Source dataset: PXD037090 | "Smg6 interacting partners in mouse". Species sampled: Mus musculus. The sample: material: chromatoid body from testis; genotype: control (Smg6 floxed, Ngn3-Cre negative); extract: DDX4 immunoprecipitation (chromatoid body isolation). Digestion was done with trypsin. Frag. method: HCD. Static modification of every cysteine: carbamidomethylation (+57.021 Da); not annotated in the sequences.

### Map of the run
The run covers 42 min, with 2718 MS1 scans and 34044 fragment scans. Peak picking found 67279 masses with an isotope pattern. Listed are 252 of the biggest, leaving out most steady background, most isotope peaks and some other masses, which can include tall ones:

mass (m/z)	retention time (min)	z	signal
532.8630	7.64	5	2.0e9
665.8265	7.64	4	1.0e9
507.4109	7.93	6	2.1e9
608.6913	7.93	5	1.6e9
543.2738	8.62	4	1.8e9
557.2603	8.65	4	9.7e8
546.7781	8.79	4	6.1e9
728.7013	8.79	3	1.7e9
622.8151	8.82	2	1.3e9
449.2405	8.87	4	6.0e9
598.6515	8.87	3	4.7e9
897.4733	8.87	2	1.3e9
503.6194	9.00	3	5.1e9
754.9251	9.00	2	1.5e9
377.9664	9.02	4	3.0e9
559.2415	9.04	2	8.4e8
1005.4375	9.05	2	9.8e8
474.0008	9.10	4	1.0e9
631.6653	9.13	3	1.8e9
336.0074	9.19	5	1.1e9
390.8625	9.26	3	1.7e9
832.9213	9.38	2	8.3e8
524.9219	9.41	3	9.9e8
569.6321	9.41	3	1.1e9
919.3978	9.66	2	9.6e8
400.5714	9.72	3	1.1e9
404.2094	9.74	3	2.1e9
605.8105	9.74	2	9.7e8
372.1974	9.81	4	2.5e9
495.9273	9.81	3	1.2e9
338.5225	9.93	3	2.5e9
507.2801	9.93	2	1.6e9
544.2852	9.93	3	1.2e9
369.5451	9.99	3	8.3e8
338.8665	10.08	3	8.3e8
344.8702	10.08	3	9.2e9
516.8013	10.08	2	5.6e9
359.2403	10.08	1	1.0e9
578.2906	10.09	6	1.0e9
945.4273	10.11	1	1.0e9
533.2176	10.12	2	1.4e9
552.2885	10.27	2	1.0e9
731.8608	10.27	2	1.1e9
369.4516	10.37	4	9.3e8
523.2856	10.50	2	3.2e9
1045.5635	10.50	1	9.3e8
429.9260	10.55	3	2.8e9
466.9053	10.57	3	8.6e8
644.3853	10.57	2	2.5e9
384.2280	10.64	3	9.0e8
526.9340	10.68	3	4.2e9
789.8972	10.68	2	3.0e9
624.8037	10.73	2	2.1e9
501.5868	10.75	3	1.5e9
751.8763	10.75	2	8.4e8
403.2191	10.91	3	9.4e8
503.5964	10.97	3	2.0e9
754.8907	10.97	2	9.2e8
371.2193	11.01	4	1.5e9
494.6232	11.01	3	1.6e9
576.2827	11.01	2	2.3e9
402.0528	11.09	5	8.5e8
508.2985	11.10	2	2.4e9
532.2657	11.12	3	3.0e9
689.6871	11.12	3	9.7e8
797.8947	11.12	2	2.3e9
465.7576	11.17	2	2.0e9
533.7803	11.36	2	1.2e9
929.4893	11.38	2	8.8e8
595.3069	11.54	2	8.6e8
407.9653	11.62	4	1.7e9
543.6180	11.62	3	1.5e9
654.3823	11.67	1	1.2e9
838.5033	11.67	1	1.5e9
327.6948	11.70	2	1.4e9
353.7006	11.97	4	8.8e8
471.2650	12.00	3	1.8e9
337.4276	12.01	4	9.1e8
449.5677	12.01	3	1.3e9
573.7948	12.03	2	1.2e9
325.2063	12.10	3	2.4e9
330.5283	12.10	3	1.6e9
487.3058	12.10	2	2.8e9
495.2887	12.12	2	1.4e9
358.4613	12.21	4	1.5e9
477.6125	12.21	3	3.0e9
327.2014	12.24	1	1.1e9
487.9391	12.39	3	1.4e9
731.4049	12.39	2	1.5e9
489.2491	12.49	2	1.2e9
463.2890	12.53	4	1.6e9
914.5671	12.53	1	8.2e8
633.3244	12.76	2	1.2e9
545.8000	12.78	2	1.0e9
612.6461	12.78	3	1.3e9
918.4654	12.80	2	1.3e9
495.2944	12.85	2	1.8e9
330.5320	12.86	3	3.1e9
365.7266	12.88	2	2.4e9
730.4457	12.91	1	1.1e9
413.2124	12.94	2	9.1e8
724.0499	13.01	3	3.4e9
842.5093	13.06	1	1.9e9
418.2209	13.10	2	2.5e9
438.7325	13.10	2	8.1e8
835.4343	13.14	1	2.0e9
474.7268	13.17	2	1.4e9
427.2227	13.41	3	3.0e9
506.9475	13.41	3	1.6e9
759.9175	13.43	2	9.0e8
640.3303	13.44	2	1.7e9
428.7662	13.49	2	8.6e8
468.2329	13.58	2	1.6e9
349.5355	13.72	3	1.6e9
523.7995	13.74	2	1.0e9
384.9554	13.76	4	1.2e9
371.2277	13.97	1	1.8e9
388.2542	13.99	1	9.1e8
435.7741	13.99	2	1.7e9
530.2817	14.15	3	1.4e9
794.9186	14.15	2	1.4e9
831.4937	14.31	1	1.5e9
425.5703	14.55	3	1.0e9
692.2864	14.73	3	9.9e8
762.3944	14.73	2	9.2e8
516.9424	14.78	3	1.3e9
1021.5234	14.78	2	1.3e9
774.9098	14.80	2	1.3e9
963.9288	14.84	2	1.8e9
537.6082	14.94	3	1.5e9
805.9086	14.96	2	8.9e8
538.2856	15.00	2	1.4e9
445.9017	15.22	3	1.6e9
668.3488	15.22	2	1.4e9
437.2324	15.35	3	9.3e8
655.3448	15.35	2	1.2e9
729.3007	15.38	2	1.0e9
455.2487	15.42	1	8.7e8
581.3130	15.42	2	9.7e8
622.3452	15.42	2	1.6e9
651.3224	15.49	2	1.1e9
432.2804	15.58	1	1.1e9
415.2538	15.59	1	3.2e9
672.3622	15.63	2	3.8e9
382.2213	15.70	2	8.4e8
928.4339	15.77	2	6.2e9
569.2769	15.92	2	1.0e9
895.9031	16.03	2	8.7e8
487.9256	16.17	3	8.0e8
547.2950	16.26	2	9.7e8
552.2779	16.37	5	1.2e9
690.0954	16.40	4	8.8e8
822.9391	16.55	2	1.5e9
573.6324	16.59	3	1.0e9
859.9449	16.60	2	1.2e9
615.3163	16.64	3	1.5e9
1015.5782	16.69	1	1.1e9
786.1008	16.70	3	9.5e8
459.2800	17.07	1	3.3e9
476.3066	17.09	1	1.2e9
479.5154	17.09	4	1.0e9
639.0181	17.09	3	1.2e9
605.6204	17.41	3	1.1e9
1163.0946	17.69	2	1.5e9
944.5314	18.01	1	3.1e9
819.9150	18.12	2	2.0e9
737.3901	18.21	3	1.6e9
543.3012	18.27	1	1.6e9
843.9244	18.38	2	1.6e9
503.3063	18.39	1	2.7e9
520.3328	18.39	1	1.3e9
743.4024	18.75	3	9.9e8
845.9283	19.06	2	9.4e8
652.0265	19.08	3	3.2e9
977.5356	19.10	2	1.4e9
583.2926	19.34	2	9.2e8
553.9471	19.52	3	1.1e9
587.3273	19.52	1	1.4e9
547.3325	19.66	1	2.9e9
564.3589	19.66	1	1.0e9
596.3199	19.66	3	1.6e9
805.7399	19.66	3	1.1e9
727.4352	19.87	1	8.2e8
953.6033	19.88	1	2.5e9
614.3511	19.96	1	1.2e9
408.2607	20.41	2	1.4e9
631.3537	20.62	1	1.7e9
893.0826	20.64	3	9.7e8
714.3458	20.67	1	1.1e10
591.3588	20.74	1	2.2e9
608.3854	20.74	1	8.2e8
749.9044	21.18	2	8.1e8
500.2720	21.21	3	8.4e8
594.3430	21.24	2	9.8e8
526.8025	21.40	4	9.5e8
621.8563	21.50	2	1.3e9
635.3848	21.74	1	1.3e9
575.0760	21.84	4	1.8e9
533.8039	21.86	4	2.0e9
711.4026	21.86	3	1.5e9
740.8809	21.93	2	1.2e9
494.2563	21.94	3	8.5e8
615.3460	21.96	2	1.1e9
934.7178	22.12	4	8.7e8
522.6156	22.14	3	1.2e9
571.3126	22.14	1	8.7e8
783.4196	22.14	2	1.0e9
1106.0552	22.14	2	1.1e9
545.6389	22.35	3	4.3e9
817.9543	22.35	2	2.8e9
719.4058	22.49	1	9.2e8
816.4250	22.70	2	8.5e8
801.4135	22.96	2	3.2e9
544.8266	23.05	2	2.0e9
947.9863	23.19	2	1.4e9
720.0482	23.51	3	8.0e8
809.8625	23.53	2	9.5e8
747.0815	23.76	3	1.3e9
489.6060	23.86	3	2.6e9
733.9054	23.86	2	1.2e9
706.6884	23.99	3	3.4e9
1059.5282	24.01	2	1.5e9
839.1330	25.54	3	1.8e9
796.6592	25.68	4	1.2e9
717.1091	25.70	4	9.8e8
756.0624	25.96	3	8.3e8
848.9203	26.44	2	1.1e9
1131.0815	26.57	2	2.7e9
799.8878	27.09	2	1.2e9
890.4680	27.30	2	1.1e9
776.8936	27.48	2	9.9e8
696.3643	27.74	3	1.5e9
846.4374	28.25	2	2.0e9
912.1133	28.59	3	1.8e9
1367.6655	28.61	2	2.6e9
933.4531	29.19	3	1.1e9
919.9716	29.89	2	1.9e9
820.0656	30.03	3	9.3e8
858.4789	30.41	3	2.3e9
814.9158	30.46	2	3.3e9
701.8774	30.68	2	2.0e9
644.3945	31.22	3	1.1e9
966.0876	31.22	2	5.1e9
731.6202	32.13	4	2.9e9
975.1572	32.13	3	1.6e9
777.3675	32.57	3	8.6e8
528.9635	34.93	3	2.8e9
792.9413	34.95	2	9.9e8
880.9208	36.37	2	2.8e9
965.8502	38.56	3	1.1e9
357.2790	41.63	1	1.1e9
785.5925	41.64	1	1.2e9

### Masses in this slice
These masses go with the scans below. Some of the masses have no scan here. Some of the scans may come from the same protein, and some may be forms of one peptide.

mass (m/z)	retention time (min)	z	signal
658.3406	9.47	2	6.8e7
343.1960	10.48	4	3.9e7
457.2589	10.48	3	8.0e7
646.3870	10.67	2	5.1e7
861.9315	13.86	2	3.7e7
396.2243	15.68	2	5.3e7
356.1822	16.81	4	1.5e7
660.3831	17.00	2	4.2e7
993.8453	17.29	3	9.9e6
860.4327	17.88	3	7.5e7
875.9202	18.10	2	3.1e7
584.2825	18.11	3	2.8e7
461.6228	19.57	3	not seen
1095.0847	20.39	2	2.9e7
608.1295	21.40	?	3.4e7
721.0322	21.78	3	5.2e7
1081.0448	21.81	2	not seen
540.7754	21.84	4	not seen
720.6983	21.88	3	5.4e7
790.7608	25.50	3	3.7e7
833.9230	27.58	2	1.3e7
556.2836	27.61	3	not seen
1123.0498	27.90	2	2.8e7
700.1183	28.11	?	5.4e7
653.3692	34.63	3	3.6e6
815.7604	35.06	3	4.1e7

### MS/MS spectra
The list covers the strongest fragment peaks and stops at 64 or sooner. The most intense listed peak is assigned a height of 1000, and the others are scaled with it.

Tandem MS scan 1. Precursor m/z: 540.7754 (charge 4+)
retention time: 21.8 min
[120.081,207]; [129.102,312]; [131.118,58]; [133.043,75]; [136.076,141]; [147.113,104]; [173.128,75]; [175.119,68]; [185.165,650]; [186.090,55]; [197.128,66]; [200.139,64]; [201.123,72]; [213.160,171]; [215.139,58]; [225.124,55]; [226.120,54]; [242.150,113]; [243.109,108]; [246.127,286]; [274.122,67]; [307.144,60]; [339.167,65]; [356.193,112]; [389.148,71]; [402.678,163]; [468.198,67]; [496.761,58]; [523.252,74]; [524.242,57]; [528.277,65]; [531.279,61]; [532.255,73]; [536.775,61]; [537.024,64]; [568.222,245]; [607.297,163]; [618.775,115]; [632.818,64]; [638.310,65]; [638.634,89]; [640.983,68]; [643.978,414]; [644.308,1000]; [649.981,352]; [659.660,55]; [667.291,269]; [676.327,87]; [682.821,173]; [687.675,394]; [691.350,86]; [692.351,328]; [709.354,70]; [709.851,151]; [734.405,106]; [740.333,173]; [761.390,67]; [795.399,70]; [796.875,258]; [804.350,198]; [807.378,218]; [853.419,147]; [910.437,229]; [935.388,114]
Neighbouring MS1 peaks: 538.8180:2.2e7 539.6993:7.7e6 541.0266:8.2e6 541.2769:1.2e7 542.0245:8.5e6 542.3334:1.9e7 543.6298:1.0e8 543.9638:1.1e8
Identified fragments:
147.113 y1
307.144 y2
568.222 y4
667.291 y5
804.350 y6
402.678 y6 2+
935.388 y7
468.198 y7 2+
618.775 y10 2+
682.821 y11 2+
740.333 y12 2+
796.875 y13 2+
853.419 y14 2+
910.437 y15 2+
607.297 y15 3+
649.981 y16 3+
687.675 y17 3+
213.160 b2
129.102 y1-H2O
185.165 a2
173.128 int(VT-CO)
201.123 int(VT)
242.150 int(LQ)
243.109 int(QN)
356.193 int(LQN)
133.043 imm. C(cam)
First choice: VLQNLLDKGMIMHVTCCK (prob. 0.99)
Protein: Histone H1.9 (H1-9, Q9QYL0)

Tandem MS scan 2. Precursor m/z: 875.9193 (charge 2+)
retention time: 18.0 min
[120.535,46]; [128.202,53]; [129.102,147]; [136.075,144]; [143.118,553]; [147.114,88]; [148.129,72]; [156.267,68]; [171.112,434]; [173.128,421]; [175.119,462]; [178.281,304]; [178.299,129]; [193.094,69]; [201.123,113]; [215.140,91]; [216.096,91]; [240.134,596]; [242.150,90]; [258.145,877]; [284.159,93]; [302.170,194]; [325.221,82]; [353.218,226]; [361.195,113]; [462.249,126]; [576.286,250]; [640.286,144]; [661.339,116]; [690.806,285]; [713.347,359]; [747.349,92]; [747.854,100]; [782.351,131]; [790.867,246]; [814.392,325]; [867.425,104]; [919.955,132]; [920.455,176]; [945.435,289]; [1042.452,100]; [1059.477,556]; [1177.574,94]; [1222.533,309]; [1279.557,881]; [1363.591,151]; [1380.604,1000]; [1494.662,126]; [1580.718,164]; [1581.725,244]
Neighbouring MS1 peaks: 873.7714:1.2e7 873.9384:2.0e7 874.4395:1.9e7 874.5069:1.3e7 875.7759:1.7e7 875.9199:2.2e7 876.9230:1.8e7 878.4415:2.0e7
Identified fragments:
175.119 y1
361.195 y2
462.249 y3
576.286 y4
713.347 y5
814.392 y6
945.435 y7
1059.477 y8
1222.533 y9
1279.557 y10
640.286 y10 2+
1380.604 y11
690.806 y11 2+
747.349 y12 2+
1580.718 y13
790.867 y13 2+
171.112 b2
258.145 b3
1042.452 y8-NH3
1363.591 y11-NH3
782.351 y13-NH3 2+
240.134 b3-H2O
353.218 b4-H2O
143.118 a2
173.128 int(SI-CO)
201.123 int(SI)
215.140 int(IT)
216.096 int(NT)
284.159 int(SIT-H2O)
302.170 int(SIT)
136.075 imm. Y
747.854 y12 2+ isotope
1581.725 y13 isotope
First choice: AVSITGYNMTHNTWR (prob. 0.99)
Protein: Histone H1.9 (H1-9, Q9QYL0)

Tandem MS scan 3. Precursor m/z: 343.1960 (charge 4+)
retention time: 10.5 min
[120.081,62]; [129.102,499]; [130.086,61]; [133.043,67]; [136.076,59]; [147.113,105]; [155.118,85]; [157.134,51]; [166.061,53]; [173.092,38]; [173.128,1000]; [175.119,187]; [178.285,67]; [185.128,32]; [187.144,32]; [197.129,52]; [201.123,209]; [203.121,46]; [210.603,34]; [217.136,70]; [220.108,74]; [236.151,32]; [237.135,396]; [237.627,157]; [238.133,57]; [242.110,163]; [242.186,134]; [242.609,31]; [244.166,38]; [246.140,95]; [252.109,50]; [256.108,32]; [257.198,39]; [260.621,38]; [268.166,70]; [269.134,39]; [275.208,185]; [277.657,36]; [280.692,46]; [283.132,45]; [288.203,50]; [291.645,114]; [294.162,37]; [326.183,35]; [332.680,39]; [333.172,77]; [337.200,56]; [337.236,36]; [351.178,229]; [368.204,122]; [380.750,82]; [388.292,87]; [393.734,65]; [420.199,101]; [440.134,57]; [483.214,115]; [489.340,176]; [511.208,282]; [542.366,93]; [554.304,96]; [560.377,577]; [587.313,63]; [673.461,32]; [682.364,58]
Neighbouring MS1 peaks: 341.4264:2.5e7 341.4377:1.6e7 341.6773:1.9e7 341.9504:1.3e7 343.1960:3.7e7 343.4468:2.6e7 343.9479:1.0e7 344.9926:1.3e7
Identified fragments:
147.113 y1
275.208 y2
388.292 y3
489.340 y4
560.377 y5
280.692 y5 2+
673.461 y6
337.236 y6 2+
380.750 y7 2+
237.135 b2
351.178 b3
511.208 b4
256.108 b4 2+
129.102 y1-H2O
130.086 y1-NH3
257.198 y2-H2O
542.366 y5-H2O
483.214 a4
133.043 imm. C(cam)
First choice: VHNCVSLATLKK (prob. 0.99)
Protein: Histone H1.9 (H1-9, Q9QYL0)

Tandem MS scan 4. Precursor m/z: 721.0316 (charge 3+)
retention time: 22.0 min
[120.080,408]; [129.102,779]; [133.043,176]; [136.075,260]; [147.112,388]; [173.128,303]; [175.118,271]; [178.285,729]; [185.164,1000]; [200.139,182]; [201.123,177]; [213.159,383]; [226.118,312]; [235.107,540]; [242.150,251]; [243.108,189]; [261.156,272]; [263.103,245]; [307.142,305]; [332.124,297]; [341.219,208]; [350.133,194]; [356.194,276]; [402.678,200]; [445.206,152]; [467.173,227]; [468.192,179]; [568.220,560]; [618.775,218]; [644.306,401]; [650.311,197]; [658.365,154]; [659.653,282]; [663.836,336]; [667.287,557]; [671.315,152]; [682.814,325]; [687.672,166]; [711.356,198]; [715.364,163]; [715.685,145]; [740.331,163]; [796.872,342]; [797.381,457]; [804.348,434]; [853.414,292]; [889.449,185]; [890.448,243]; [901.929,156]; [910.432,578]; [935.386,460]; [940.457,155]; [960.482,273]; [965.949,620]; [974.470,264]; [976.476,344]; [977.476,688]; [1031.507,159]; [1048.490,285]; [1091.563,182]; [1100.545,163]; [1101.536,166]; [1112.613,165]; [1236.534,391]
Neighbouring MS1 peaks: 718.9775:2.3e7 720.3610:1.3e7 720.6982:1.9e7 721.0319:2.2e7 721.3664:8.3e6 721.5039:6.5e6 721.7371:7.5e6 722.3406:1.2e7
Identified fragments:
147.112 y1
307.142 y2
467.173 y3
568.220 y4
667.287 y5
804.348 y6
402.678 y6 2+
935.386 y7
468.192 y7 2+
1236.534 y10
618.775 y10 2+
682.814 y11 2+
740.331 y12 2+
796.872 y13 2+
853.414 y14 2+
910.432 y15 2+
974.470 y16 2+
687.672 y17 3+
213.159 b2
341.219 b3
1112.613 b10
129.102 y1-H2O
901.929 y15-NH3 2+
965.949 y16-NH3 2+
185.164 a2
173.128 int(VT-CO)
201.123 int(VT)
242.150 int(LQ)
243.108 int(QN)
356.194 int(LQN)
133.043 imm. C(cam)
First choice: VLQNLLDKGMIMHVTCCK isolated at M+1 (prob. 0.99)
Protein: Histone H1.9 (H1-9, Q9QYL0)

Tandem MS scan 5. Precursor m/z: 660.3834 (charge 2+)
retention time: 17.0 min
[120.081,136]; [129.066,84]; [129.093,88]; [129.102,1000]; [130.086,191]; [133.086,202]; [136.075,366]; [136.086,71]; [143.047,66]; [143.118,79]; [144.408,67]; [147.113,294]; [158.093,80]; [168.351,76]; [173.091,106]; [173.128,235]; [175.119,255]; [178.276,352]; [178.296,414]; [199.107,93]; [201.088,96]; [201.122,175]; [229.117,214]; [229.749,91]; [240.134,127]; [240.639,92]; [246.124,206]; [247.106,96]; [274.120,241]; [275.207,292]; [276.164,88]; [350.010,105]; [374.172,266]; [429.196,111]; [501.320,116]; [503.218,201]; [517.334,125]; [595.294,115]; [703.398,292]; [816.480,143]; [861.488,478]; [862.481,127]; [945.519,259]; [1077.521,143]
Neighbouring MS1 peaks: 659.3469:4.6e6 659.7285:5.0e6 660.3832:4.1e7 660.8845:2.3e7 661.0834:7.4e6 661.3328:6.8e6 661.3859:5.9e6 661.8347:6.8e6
Identified fragments: nothing assigned
First choice: not identified

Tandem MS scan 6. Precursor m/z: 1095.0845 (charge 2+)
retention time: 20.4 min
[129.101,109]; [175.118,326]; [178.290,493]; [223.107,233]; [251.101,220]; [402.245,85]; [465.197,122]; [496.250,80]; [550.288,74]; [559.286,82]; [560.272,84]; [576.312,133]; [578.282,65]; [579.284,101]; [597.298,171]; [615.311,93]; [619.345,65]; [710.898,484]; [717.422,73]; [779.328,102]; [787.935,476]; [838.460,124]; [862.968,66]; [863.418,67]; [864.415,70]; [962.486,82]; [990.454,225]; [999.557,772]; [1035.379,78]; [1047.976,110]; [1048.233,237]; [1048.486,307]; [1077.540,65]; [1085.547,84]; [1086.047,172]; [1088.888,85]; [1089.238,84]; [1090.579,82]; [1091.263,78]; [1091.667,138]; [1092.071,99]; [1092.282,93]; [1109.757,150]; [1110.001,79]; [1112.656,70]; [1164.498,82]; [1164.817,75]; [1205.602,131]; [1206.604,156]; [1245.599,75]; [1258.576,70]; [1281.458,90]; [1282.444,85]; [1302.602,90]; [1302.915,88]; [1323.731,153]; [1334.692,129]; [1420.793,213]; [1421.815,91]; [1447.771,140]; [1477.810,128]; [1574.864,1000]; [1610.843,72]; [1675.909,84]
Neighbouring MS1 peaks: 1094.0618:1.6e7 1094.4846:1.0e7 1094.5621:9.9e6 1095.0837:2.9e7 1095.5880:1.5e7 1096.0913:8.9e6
Identified fragments:
175.118 y1
402.245 y3
717.422 y6
999.557 y9
1323.731 y12
1420.793 y13
710.898 y13 2+
1477.810 y14
1574.864 y15
787.935 y15 2+
1675.909 y16
838.460 y16 2+
615.311 b8
1077.540 b13
496.250 b7-H2O
597.298 b8-H2O
576.312 int(PGPPNL)
First choice: AGGLSGATPGPPNLPGQTTIQVR (prob. 0.90)
Protein: RNA-binding protein MEX3D (Mex3d, Q3UE17)
Likely also present: SYVDLYLKDKVDETGNSLK, 2+, precursor 1094.06. Ions: b2 251.101, b4 465.197, b5 578.282, y6 619.345, y10 1090.579, y11 1205.602

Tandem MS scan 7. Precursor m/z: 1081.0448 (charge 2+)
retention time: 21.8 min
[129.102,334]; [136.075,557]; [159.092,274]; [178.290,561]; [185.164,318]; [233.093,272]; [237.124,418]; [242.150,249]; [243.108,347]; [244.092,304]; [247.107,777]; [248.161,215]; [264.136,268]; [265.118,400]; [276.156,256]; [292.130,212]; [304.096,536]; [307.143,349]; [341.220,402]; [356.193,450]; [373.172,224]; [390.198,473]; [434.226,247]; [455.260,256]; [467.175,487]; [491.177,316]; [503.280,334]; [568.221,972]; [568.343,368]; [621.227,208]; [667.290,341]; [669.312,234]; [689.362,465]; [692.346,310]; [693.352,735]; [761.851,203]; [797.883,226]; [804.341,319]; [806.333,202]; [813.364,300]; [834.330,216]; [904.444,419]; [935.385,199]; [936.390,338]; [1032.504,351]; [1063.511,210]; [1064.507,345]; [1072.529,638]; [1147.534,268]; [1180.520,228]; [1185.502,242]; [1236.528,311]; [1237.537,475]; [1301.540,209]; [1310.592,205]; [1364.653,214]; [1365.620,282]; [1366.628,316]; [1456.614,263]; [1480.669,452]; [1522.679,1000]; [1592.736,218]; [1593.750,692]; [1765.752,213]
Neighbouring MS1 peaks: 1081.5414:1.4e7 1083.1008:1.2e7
Identified fragments:
307.143 y2
467.175 y3
568.221 y4
667.290 y5
804.341 y6
935.385 y7
1236.528 y10
1592.736 y13
341.220 b3
455.260 b4
568.343 b5
129.102 y1-H2O
185.164 a2
356.193 int(LQN)
936.390 y7 isotope
1237.537 y10 isotope
1593.750 y13 isotope
First choice: VLQNLLDKGMIMHVTCCK isolated at M+1 (prob. 0.99)
Protein: Histone H1.9 (H1-9, Q9QYL0)

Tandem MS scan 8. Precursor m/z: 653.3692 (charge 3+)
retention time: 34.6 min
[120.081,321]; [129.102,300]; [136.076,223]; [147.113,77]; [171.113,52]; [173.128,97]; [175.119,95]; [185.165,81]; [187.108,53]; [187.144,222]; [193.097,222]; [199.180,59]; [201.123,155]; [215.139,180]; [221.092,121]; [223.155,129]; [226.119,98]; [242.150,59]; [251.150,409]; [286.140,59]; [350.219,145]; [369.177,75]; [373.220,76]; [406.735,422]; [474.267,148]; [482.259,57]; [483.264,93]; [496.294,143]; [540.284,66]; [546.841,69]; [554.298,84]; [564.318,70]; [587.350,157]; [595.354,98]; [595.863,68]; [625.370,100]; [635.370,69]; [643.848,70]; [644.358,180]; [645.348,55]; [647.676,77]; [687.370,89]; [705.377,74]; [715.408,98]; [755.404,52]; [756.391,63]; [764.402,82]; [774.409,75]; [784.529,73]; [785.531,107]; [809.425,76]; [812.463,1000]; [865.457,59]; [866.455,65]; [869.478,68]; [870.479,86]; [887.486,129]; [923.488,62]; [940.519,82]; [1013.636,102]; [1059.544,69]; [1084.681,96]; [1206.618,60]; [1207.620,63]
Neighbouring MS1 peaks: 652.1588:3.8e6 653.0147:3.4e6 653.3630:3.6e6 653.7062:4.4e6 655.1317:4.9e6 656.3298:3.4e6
Identified fragments:
175.119 y1
373.220 y3
474.267 y4
587.350 y5
715.408 y6
812.463 y7
406.735 y7 2+
940.519 y8
215.139 b2
705.377 b6
923.488 y8-NH3
687.370 b6-H2O
887.486 b8-H2O
187.144 a2
120.081 imm. F
First choice: TLFETLLSLQPQITPTR (prob. 0.99)
Protein: Dynein axonemal heavy chain 2 (Dnah2, P0C6F1)

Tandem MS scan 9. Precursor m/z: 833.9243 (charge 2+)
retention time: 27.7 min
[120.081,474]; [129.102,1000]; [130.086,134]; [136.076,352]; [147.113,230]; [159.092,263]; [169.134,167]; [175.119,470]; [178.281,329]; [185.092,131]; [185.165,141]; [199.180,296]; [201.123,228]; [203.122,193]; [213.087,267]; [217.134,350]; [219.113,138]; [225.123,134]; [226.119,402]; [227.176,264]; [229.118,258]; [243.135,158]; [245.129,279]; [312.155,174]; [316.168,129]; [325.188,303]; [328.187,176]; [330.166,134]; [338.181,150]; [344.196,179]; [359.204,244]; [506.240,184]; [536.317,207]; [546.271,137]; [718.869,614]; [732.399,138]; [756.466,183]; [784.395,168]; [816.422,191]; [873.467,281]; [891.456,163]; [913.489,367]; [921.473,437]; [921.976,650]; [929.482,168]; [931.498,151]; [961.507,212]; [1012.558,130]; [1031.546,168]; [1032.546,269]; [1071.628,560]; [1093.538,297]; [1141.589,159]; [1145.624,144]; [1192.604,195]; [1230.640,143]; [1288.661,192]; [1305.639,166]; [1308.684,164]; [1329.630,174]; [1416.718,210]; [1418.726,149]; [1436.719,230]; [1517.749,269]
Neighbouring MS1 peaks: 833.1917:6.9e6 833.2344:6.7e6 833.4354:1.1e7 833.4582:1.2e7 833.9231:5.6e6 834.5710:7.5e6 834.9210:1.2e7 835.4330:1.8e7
Identified fragments:
147.113 y1
891.456 y7
1093.538 y9
1192.604 y10
1436.719 y12
718.869 y12 2+
784.395 y13 2+
129.102 y1-H2O
130.086 y1-NH3
1418.726 y12-H2O
203.122 a2
120.081 imm. F
First choice: VMPFVAMIKENMEK (prob. 0.90)
Protein: Leucine--tRNA ligase, cytoplasmic (Lars1, Q8BMJ2)

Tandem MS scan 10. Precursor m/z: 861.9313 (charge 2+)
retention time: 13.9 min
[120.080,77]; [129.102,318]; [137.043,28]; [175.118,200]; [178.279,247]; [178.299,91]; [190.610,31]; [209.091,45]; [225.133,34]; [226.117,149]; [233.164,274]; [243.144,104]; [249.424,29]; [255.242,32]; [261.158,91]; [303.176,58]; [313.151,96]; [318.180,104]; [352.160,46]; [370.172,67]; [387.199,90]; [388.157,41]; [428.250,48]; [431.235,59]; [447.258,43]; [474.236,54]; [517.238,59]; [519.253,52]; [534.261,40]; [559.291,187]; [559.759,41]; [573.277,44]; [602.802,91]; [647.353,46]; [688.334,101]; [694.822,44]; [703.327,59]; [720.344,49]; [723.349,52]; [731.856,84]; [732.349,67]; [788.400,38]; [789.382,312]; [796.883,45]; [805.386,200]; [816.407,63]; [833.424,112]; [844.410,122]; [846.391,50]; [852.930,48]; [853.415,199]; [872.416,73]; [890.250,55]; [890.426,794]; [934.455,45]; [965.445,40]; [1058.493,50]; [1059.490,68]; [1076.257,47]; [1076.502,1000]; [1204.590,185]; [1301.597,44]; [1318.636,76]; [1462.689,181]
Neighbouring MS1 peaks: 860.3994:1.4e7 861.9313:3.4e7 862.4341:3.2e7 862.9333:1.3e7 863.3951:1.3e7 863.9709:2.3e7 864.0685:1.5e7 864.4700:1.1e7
Identified fragments:
175.118 y1
303.176 y2
431.235 y3
559.291 y4
688.334 y5
789.382 y6
890.426 y7
1076.502 y8
1204.590 y9
602.802 y9 2+
1318.636 y10
1462.689 y12
731.856 y12 2+
805.386 y13 2+
261.158 b2
318.180 b3
519.253 b5
647.353 b6
833.424 b7
872.416 y7-H2O
1058.493 y8-H2O
1059.490 y8-NH3
694.822 y11-NH3 2+
243.144 b2-H2O
387.199 b4-H2O
816.407 b7-NH3
233.164 a2
852.930 parent-H2O 2+
853.415 parent-NH3 2+
120.080 imm. F
First choice: IFGSNKWTTEQQQR (prob. 0.99)
Protein: ADP-ribosylation factor-like protein 6-interacting protein 1 (Arl6ip1, Q9JKW0)

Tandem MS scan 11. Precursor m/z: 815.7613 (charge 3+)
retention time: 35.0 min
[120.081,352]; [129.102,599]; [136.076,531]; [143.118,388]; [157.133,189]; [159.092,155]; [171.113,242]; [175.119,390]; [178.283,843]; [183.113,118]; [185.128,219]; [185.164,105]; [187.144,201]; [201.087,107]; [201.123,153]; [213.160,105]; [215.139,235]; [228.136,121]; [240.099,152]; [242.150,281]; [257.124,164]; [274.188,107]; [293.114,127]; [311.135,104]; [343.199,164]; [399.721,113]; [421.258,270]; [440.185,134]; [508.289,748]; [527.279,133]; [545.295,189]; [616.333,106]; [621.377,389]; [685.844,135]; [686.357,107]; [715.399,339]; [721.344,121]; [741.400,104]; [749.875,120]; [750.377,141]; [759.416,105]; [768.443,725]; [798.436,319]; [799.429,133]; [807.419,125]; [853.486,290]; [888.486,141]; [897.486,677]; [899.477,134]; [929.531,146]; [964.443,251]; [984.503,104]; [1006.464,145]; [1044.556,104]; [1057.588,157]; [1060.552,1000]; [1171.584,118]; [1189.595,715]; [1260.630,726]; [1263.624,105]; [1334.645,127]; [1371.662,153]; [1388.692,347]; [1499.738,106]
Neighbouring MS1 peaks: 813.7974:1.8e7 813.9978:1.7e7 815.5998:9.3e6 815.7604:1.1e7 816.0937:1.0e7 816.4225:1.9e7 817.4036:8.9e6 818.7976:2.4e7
Identified fragments:
175.119 y1
274.188 y2
421.258 y3
508.289 y4
621.377 y5
768.443 y6
897.486 y7
1060.552 y8
1189.595 y9
1260.630 y10
1388.692 y11
171.113 b2
616.333 b6
715.399 b7
929.531 b9
1057.588 b10
1171.584 y9-H2O
1371.662 y11-NH3
685.844 y11-H2O 2+
1499.738 y12-NH3
749.875 y12-H2O 2+
798.436 b8-H2O
799.429 b8-NH3
399.721 b8-H2O 2+
143.118 a2
183.113 int(TV-H2O)
187.144 int(TL-CO)
201.087 int(AE)
201.123 int(TV)
215.139 int(TL)
242.150 int(LQ)
257.124 int(QQ)
293.114 int(EY)
343.199 int(TLQ)
440.185 int(YEF)
120.081 imm. F
136.076 imm. Y
750.377 y12-H2O 2+ isotope
First choice: AVKESTVTLQQAEYEFLSFVR (prob. 0.99)
Protein: Oligoribonuclease, mitochondrial (Rexo2, Q9D8S4)

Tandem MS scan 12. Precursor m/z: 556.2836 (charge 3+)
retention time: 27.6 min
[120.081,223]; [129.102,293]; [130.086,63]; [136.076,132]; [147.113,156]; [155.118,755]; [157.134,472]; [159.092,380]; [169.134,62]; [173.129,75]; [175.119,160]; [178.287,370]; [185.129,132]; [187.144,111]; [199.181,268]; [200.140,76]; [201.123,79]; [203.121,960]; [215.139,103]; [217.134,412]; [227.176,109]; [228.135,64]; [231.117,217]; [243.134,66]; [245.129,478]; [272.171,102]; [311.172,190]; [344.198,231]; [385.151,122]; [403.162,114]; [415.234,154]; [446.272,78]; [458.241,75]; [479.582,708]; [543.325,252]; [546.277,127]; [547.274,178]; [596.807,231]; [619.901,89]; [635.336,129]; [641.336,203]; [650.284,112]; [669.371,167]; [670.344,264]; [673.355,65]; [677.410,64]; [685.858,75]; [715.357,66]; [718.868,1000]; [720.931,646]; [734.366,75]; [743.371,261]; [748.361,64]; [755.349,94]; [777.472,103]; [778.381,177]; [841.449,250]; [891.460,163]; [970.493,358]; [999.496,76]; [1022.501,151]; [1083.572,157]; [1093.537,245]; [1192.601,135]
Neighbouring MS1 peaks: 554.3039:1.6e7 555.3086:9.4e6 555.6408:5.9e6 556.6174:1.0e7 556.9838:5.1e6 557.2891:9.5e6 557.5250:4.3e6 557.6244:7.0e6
The same neutral mass as scan 9, at another charge and at about the same time. The peaks in common include that scan's y1, y7, y9, y10 and y12 2+.
Identified fragments:
147.113 y1
650.284 y5
778.381 y6
891.460 y7
1022.501 y8
1093.537 y9
547.274 y9 2+
1192.601 y10
596.807 y10 2+
670.344 y11 2+
718.868 y12 2+
479.582 y12 3+
231.117 b2
129.102 y1-H2O
130.086 y1-NH3
203.121 a2
344.198 int(PFV)
415.234 int(PFVA)
546.277 int(PFVAM)
120.081 imm. F
First choice: VMPFVAMIKENMEK (prob. 0.99)
Protein: Leucine--tRNA ligase, cytoplasmic (Lars1, Q8BMJ2)

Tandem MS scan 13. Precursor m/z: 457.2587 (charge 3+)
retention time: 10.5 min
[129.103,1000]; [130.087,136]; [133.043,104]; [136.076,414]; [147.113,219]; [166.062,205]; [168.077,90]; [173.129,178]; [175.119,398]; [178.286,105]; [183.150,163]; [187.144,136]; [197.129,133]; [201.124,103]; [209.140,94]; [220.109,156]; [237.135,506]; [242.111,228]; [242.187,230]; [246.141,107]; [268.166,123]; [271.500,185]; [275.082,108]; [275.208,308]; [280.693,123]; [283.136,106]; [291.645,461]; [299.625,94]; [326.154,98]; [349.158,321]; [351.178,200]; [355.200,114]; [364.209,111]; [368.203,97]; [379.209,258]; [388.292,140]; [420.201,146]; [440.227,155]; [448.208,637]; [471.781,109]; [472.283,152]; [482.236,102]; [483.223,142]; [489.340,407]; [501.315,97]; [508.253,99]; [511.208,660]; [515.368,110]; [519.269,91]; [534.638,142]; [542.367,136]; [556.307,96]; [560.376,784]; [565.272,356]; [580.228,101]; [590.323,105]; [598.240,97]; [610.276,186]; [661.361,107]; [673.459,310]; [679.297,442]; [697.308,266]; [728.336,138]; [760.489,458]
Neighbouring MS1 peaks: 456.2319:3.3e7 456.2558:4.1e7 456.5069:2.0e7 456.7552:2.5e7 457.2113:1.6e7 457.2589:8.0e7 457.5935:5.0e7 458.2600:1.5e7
The same neutral mass as scan 3, at another charge and at about the same time. Recurring here: that scan's b4, y1, y2, y3, y4, y5, y5 2+ and y6.
Identified fragments:
147.113 y1
275.208 y2
388.292 y3
489.340 y4
560.376 y5
280.693 y5 2+
673.459 y6
760.489 y7
237.135 b2
351.178 b3
511.208 b4
610.276 b5
697.308 b6
349.158 b6 2+
129.103 y1-H2O
130.087 y1-NH3
542.367 y5-H2O
679.297 b6-H2O
209.140 a2
173.129 int(SL-CO)
201.124 int(SL)
242.187 int(LK)
275.082 int(NC)
133.043 imm. C(cam)
First choice: VHNCVSLATLKK (prob. 0.99)
Protein: Histone H1.9 (H1-9, Q9QYL0)

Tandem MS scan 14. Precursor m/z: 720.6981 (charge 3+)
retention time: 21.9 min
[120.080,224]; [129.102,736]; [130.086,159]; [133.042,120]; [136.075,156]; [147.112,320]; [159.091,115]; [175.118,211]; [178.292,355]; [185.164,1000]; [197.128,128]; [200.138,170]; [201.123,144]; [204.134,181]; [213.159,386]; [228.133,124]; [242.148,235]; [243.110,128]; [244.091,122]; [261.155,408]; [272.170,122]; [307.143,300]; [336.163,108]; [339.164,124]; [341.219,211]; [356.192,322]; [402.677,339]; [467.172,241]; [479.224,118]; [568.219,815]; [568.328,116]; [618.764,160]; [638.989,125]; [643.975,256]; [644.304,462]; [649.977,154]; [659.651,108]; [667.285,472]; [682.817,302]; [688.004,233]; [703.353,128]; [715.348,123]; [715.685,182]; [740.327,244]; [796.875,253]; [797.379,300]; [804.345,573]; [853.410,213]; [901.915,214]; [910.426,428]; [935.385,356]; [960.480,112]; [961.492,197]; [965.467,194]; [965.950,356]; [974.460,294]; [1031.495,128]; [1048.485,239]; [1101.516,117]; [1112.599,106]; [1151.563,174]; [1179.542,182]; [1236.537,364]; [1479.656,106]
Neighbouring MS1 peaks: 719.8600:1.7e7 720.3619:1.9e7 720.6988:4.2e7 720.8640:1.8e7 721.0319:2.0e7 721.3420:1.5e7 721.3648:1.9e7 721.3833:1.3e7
Same neutral mass as scan 1, in a different charge state and at about the same time. Recurring here: scan 1's y7, y10 2+, y11 2+, y12 2+, y13 2+, y14 2+, y15 2+ and y16 3+.
Identified fragments:
147.112 y1
307.143 y2
467.172 y3
568.219 y4
667.285 y5
804.345 y6
402.677 y6 2+
935.385 y7
1048.485 y8
1236.537 y10
618.764 y10 2+
682.817 y11 2+
1479.656 y12
740.327 y12 2+
796.875 y13 2+
853.410 y14 2+
910.426 y15 2+
974.460 y16 2+
649.977 y16 3+
213.159 b2
341.219 b3
1112.599 b10
129.102 y1-H2O
130.086 y1-NH3
901.915 y15-NH3 2+
965.467 y16-H2O 2+
965.950 y16-NH3 2+
185.164 a2
200.138 int(NL-CO)
201.123 int(VT)
228.133 int(NL)
242.148 int(LQ)
243.110 int(QN)
356.192 int(LQN)
133.042 imm. C(cam)
797.379 y13 2+ isotope
First choice: VLQNLLDKGMIMHVTCCK (prob. 0.99)
Protein: Histone H1.9 (H1-9, Q9QYL0)

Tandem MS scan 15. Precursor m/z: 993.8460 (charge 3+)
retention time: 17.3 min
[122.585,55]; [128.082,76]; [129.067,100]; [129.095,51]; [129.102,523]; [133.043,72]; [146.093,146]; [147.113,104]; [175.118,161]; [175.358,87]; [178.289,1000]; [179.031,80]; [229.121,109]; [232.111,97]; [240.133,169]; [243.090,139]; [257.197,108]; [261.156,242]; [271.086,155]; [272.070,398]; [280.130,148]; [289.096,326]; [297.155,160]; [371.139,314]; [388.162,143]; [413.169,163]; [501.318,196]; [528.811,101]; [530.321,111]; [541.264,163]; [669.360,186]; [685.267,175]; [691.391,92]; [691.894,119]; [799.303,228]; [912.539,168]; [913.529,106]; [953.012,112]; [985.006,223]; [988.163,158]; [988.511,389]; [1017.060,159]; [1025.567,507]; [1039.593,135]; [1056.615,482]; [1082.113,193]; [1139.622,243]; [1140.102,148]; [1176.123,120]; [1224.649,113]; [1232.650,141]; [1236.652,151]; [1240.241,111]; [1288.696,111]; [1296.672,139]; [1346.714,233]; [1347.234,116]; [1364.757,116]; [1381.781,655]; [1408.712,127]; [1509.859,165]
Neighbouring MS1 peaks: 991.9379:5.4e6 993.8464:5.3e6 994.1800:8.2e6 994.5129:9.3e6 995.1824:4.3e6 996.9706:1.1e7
Identified fragments:
147.113 y1
261.156 y2
1056.615 y9
528.811 y9 2+
1381.781 y12
691.391 y12 2+
1509.859 y13
1025.567 y18 2+
1082.113 y19 2+
1139.622 y20 2+
1296.672 y23 2+
289.096 b2
388.162 b3
129.102 y1-H2O
1039.593 y9-NH3
1364.757 y12-NH3
1017.060 y18-NH3 2+
271.086 b2-H2O
272.070 b2-NH3
371.139 b3-NH3
685.267 b6-NH3
799.303 b7-H2O
1408.712 b25-NH3 2+
988.163 parent-NH3 3+
257.197 int(KK)
413.169 int(PEGE)
541.264 int(PEGEK)
669.360 int(PEGEKK)
133.043 imm. C(cam)
691.894 y12 2+ isotope
First choice: QCVENADLPEGEKKPIDQRLEGIVNK (prob. 0.90)
Protein: 26S proteasome non-ATPase regulatory subunit 1 (Psmd1, Q3TXS7)

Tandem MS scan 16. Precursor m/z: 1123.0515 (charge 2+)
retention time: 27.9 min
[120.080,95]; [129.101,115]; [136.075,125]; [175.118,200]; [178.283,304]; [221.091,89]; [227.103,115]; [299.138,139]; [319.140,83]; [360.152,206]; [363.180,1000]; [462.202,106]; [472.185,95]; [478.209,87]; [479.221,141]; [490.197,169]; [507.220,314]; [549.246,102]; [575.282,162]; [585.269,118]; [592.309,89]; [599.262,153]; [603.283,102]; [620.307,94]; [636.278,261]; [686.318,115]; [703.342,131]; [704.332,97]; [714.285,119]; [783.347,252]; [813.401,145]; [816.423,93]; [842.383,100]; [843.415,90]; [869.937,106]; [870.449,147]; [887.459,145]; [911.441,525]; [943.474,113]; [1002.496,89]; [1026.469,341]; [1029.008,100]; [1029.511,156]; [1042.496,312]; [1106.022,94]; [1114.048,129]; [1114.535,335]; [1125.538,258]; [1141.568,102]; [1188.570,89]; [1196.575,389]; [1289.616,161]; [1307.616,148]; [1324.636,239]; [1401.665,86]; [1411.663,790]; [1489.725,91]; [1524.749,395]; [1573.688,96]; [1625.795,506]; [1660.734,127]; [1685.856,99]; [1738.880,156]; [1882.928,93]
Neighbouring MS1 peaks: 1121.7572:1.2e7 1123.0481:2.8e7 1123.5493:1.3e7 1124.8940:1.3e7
Identified fragments:
175.118 y1
363.180 y3
478.209 y4
549.246 y5
636.278 y6
783.347 y7
911.441 y8
1026.469 y9
1125.538 y10
1196.575 y11
1324.636 y12
1411.663 y13
1524.749 y14
1625.795 y15
813.401 y15 2+
1738.880 y16
869.937 y16 2+
943.474 y17 2+
1029.008 y19 2+
360.152 b4
507.220 b5
620.307 b6
1882.928 b18
1307.616 y12-NH3
490.197 b5-NH3
603.283 b6-NH3
703.342 b7-H2O
704.332 b7-NH3
816.423 b8-H2O
592.309 a6
1114.048 parent-H2O 2+
1114.535 parent-NH3 2+
319.140 int(GNF)
120.080 imm. F
1029.511 y19 2+ isotope
First choice: STGNFLTLSQAVDKFSADGMR (prob. 0.99)
Protein: Leucine--tRNA ligase, cytoplasmic (Lars1, Q8BMJ2)

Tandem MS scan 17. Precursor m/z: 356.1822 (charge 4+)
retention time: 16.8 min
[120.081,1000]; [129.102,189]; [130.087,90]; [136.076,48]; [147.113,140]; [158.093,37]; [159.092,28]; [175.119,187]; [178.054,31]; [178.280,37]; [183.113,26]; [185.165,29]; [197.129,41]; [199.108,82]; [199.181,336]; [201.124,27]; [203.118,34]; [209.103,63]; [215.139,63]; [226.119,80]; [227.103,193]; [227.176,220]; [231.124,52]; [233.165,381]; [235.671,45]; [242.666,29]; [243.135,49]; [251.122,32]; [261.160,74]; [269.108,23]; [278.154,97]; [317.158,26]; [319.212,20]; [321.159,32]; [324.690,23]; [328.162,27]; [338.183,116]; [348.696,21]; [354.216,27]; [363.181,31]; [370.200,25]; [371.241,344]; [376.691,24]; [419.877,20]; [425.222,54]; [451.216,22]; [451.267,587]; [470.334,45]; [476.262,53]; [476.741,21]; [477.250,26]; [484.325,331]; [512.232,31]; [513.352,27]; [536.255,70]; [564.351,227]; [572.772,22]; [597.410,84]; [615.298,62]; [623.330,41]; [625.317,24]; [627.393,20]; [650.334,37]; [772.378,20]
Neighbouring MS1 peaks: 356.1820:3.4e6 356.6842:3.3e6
Identified fragments:
147.113 y1
278.154 y2
425.222 y3
650.334 y5
261.160 b2
772.378 b6
129.102 y1-H2O
130.087 y1-NH3
536.255 y4-NH3
317.158 y5-NH3 2+
572.772 y9-NH3 2+
623.330 b5-H2O
233.165 a2
512.232 int(DKHM)
120.081 imm. F
First choice: FLDKHMPQFMK (prob. 0.99)
Protein: Oligoribonuclease, mitochondrial (Rexo2, Q9D8S4)

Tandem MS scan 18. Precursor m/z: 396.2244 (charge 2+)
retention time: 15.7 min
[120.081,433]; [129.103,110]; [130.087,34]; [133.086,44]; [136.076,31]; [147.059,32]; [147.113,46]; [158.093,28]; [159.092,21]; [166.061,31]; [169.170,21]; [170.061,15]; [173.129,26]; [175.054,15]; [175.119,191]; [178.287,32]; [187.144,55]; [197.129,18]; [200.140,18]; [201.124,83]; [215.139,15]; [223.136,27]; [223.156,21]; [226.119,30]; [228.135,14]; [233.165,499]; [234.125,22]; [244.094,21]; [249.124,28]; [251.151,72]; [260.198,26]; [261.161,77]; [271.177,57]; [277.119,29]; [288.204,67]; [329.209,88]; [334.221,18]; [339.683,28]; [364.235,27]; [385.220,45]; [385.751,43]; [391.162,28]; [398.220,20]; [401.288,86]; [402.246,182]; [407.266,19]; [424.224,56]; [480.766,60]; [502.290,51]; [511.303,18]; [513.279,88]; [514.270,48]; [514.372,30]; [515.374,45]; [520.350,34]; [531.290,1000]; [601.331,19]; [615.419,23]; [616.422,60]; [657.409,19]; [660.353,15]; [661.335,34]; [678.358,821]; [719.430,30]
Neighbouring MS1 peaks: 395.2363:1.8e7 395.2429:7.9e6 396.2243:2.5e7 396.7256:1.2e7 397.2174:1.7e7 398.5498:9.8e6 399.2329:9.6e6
Identified fragments: nothing assigned
First choice: none found

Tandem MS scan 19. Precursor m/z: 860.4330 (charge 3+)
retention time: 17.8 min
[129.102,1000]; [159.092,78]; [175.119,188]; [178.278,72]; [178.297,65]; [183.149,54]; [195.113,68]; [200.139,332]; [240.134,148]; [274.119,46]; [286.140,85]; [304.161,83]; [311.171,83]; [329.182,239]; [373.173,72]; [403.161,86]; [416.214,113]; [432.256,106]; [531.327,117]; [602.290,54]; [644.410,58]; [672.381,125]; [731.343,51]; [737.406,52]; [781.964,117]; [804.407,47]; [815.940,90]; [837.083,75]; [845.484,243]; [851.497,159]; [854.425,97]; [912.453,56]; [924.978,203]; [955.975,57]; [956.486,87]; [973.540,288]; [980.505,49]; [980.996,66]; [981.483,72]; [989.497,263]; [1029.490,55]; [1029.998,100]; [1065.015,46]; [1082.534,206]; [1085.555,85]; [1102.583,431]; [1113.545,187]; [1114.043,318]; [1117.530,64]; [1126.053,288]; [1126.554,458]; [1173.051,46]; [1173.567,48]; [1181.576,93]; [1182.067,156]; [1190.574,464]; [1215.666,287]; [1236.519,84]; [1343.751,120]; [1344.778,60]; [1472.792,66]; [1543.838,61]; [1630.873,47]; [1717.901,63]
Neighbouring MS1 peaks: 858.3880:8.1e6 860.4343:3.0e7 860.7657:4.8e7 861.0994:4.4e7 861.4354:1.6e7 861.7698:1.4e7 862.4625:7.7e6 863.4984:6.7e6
Identified fragments:
175.119 y1
912.453 y18 2+
955.975 y19 2+
1029.490 y20 2+
1065.015 y21 2+
1113.545 y22 2+
240.134 b3
432.256 b5-H2O
737.406 b8-H2O
854.425 parent-NH3 3+
1029.998 y20 2+ isotope
1114.043 y22 2+ isotope
First choice: AAPLPAFSGCPAVNGAPAQPNTGTRR isolated at M+1 (prob. 0.80); or AAPLPAFSGCPAVN(+0.98)GAPAQPNTGTRR (prob. 0.05)
A deamidated peptide is hard to tell from a heavier isotope of the unmodified one.
Protein: RNA-binding protein MEX3D (Mex3d, Q3UE17)

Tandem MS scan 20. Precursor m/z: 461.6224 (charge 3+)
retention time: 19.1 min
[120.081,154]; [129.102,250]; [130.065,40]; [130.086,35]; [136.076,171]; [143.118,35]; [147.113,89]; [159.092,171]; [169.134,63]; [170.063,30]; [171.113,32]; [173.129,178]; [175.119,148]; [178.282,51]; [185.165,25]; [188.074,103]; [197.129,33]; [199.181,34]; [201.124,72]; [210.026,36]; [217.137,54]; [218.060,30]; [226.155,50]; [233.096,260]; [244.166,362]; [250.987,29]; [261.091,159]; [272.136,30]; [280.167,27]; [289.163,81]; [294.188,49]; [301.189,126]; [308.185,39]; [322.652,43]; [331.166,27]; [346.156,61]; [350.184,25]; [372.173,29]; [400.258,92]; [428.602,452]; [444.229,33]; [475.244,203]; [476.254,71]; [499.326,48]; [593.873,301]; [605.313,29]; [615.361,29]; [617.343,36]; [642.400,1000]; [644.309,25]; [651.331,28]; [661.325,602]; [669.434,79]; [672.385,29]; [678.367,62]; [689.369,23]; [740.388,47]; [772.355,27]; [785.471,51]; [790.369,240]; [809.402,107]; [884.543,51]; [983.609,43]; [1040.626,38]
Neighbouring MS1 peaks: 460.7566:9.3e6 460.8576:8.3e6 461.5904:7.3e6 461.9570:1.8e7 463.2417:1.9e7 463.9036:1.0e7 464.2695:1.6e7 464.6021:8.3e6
Identified fragments:
147.113 y1
244.166 y2
301.189 y3
400.258 y4
499.326 y5
669.434 y7
593.873 y11 2+
642.400 y12 2+
428.602 y12 3+
197.129 b2
615.361 b5
308.185 b5 2+
884.543 b8
983.609 b9
129.102 y1-H2O
130.086 y1-NH3
226.155 y2-H2O
169.134 a2
672.385 int(PYRVVG)
136.076 imm. Y
First choice: VPYRVVGLVVGPK (prob. 0.99)
Protein: RNA-binding protein MEX3D (Mex3d, Q3UE17) (or a close relative)

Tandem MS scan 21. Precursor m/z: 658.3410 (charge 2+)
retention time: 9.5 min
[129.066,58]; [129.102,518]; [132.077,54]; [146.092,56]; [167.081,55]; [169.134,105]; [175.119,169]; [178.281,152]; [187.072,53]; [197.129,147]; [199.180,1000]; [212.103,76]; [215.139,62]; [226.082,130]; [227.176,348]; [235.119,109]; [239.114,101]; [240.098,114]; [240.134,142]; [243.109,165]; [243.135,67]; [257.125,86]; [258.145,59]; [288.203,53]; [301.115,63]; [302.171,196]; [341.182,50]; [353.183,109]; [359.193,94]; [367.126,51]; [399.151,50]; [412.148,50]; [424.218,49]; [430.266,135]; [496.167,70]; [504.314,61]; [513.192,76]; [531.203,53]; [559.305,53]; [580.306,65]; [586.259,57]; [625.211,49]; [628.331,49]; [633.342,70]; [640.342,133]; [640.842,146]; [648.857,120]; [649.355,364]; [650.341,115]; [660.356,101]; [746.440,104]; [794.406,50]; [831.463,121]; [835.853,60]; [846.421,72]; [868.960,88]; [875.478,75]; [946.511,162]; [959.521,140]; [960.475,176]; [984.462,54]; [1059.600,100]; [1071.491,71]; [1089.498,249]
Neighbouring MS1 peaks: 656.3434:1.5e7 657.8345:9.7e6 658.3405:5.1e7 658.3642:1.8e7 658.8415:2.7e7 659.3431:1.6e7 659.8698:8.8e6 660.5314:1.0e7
Identified fragments:
302.171 y3
430.266 y4
559.305 y5
660.356 y6
846.421 y8
1089.498 y10
227.176 b2
1071.491 y10-H2O
199.180 a2
301.115 int(ENG)
341.182 int(TEK-H2O)
359.193 int(TEK)
First choice: IIENGETEKPVS (prob. 0.99)
Protein: Oligoribonuclease, mitochondrial (Rexo2, Q9D8S4)

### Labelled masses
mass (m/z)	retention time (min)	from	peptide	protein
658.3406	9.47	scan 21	IIENGETEKPVS	Rexo2
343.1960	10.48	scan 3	VHNCVSLATLKK	H1-9
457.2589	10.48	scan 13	VHNCVSLATLKK	H1-9
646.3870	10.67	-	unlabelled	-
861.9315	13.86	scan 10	IFGSNKWTTEQQQR	Arl6ip1
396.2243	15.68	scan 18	unlabelled	-
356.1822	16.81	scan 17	FLDKHMPQFMK	Rexo2
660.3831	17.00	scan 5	unlabelled	-
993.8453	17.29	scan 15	QCVENADLPEGEKKPIDQRLEGIVNK	Psmd1
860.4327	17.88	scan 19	AAPLPAFSGCPAVNGAPAQPNTGTRR isolated at M+1 (uncertain)	Mex3d
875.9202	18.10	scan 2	AVSITGYNMTHNTWR	H1-9
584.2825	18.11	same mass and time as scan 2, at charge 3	AVSITGYNMTHNTWR	H1-9
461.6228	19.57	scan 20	VPYRVVGLVVGPK	Mex3d (or a close relative)
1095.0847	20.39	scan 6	AGGLSGATPGPPNLPGQTTIQVR	Mex3d
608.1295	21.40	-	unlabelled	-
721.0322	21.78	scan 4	VLQNLLDKGMIMHVTCCK isolated at M+1	H1-9
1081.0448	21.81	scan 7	VLQNLLDKGMIMHVTCCK isolated at M+1	H1-9
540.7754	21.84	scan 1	VLQNLLDKGMIMHVTCCK	H1-9
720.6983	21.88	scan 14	VLQNLLDKGMIMHVTCCK	H1-9
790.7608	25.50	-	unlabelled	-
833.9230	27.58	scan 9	VMPFVAMIKENMEK	Lars1
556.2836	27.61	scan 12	VMPFVAMIKENMEK	Lars1
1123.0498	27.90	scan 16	STGNFLTLSQAVDKFSADGMR	Lars1
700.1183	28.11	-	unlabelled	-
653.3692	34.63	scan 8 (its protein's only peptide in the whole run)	TLFETLLSLQPQITPTR	Dnah2 (rests on one peptide)
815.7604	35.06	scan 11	AVKESTVTLQQAEYEFLSFVR	Rexo2

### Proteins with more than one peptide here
- Scans 1, 2, 3, 4, 7, 13 and 14: 3 peptides of Histone H1.9 (H1-9, Q9QYL0). These scans cover residues 51-77 and 81-98 of its 170 residues.
- Scans 6, 19 and 20: 3 peptides of RNA-binding protein MEX3D (Mex3d, Q3UE17). These scans cover residues 237-272 and 457-482 of its 643 residues. 1 of the peptides could also come from a close relative.
- Scans 9, 12 and 16: 2 peptides of Leucine--tRNA ligase, cytoplasmic (Lars1, Q8BMJ2). These scans cover residues 722-742 and 991-1004 of its 1178 residues.
- Scans 11, 17 and 21: 3 peptides of Oligoribonuclease, mitochondrial (Rexo2, Q9D8S4). These scans cover residues 109-129, 150-160 and 226-237 of its 237 residues.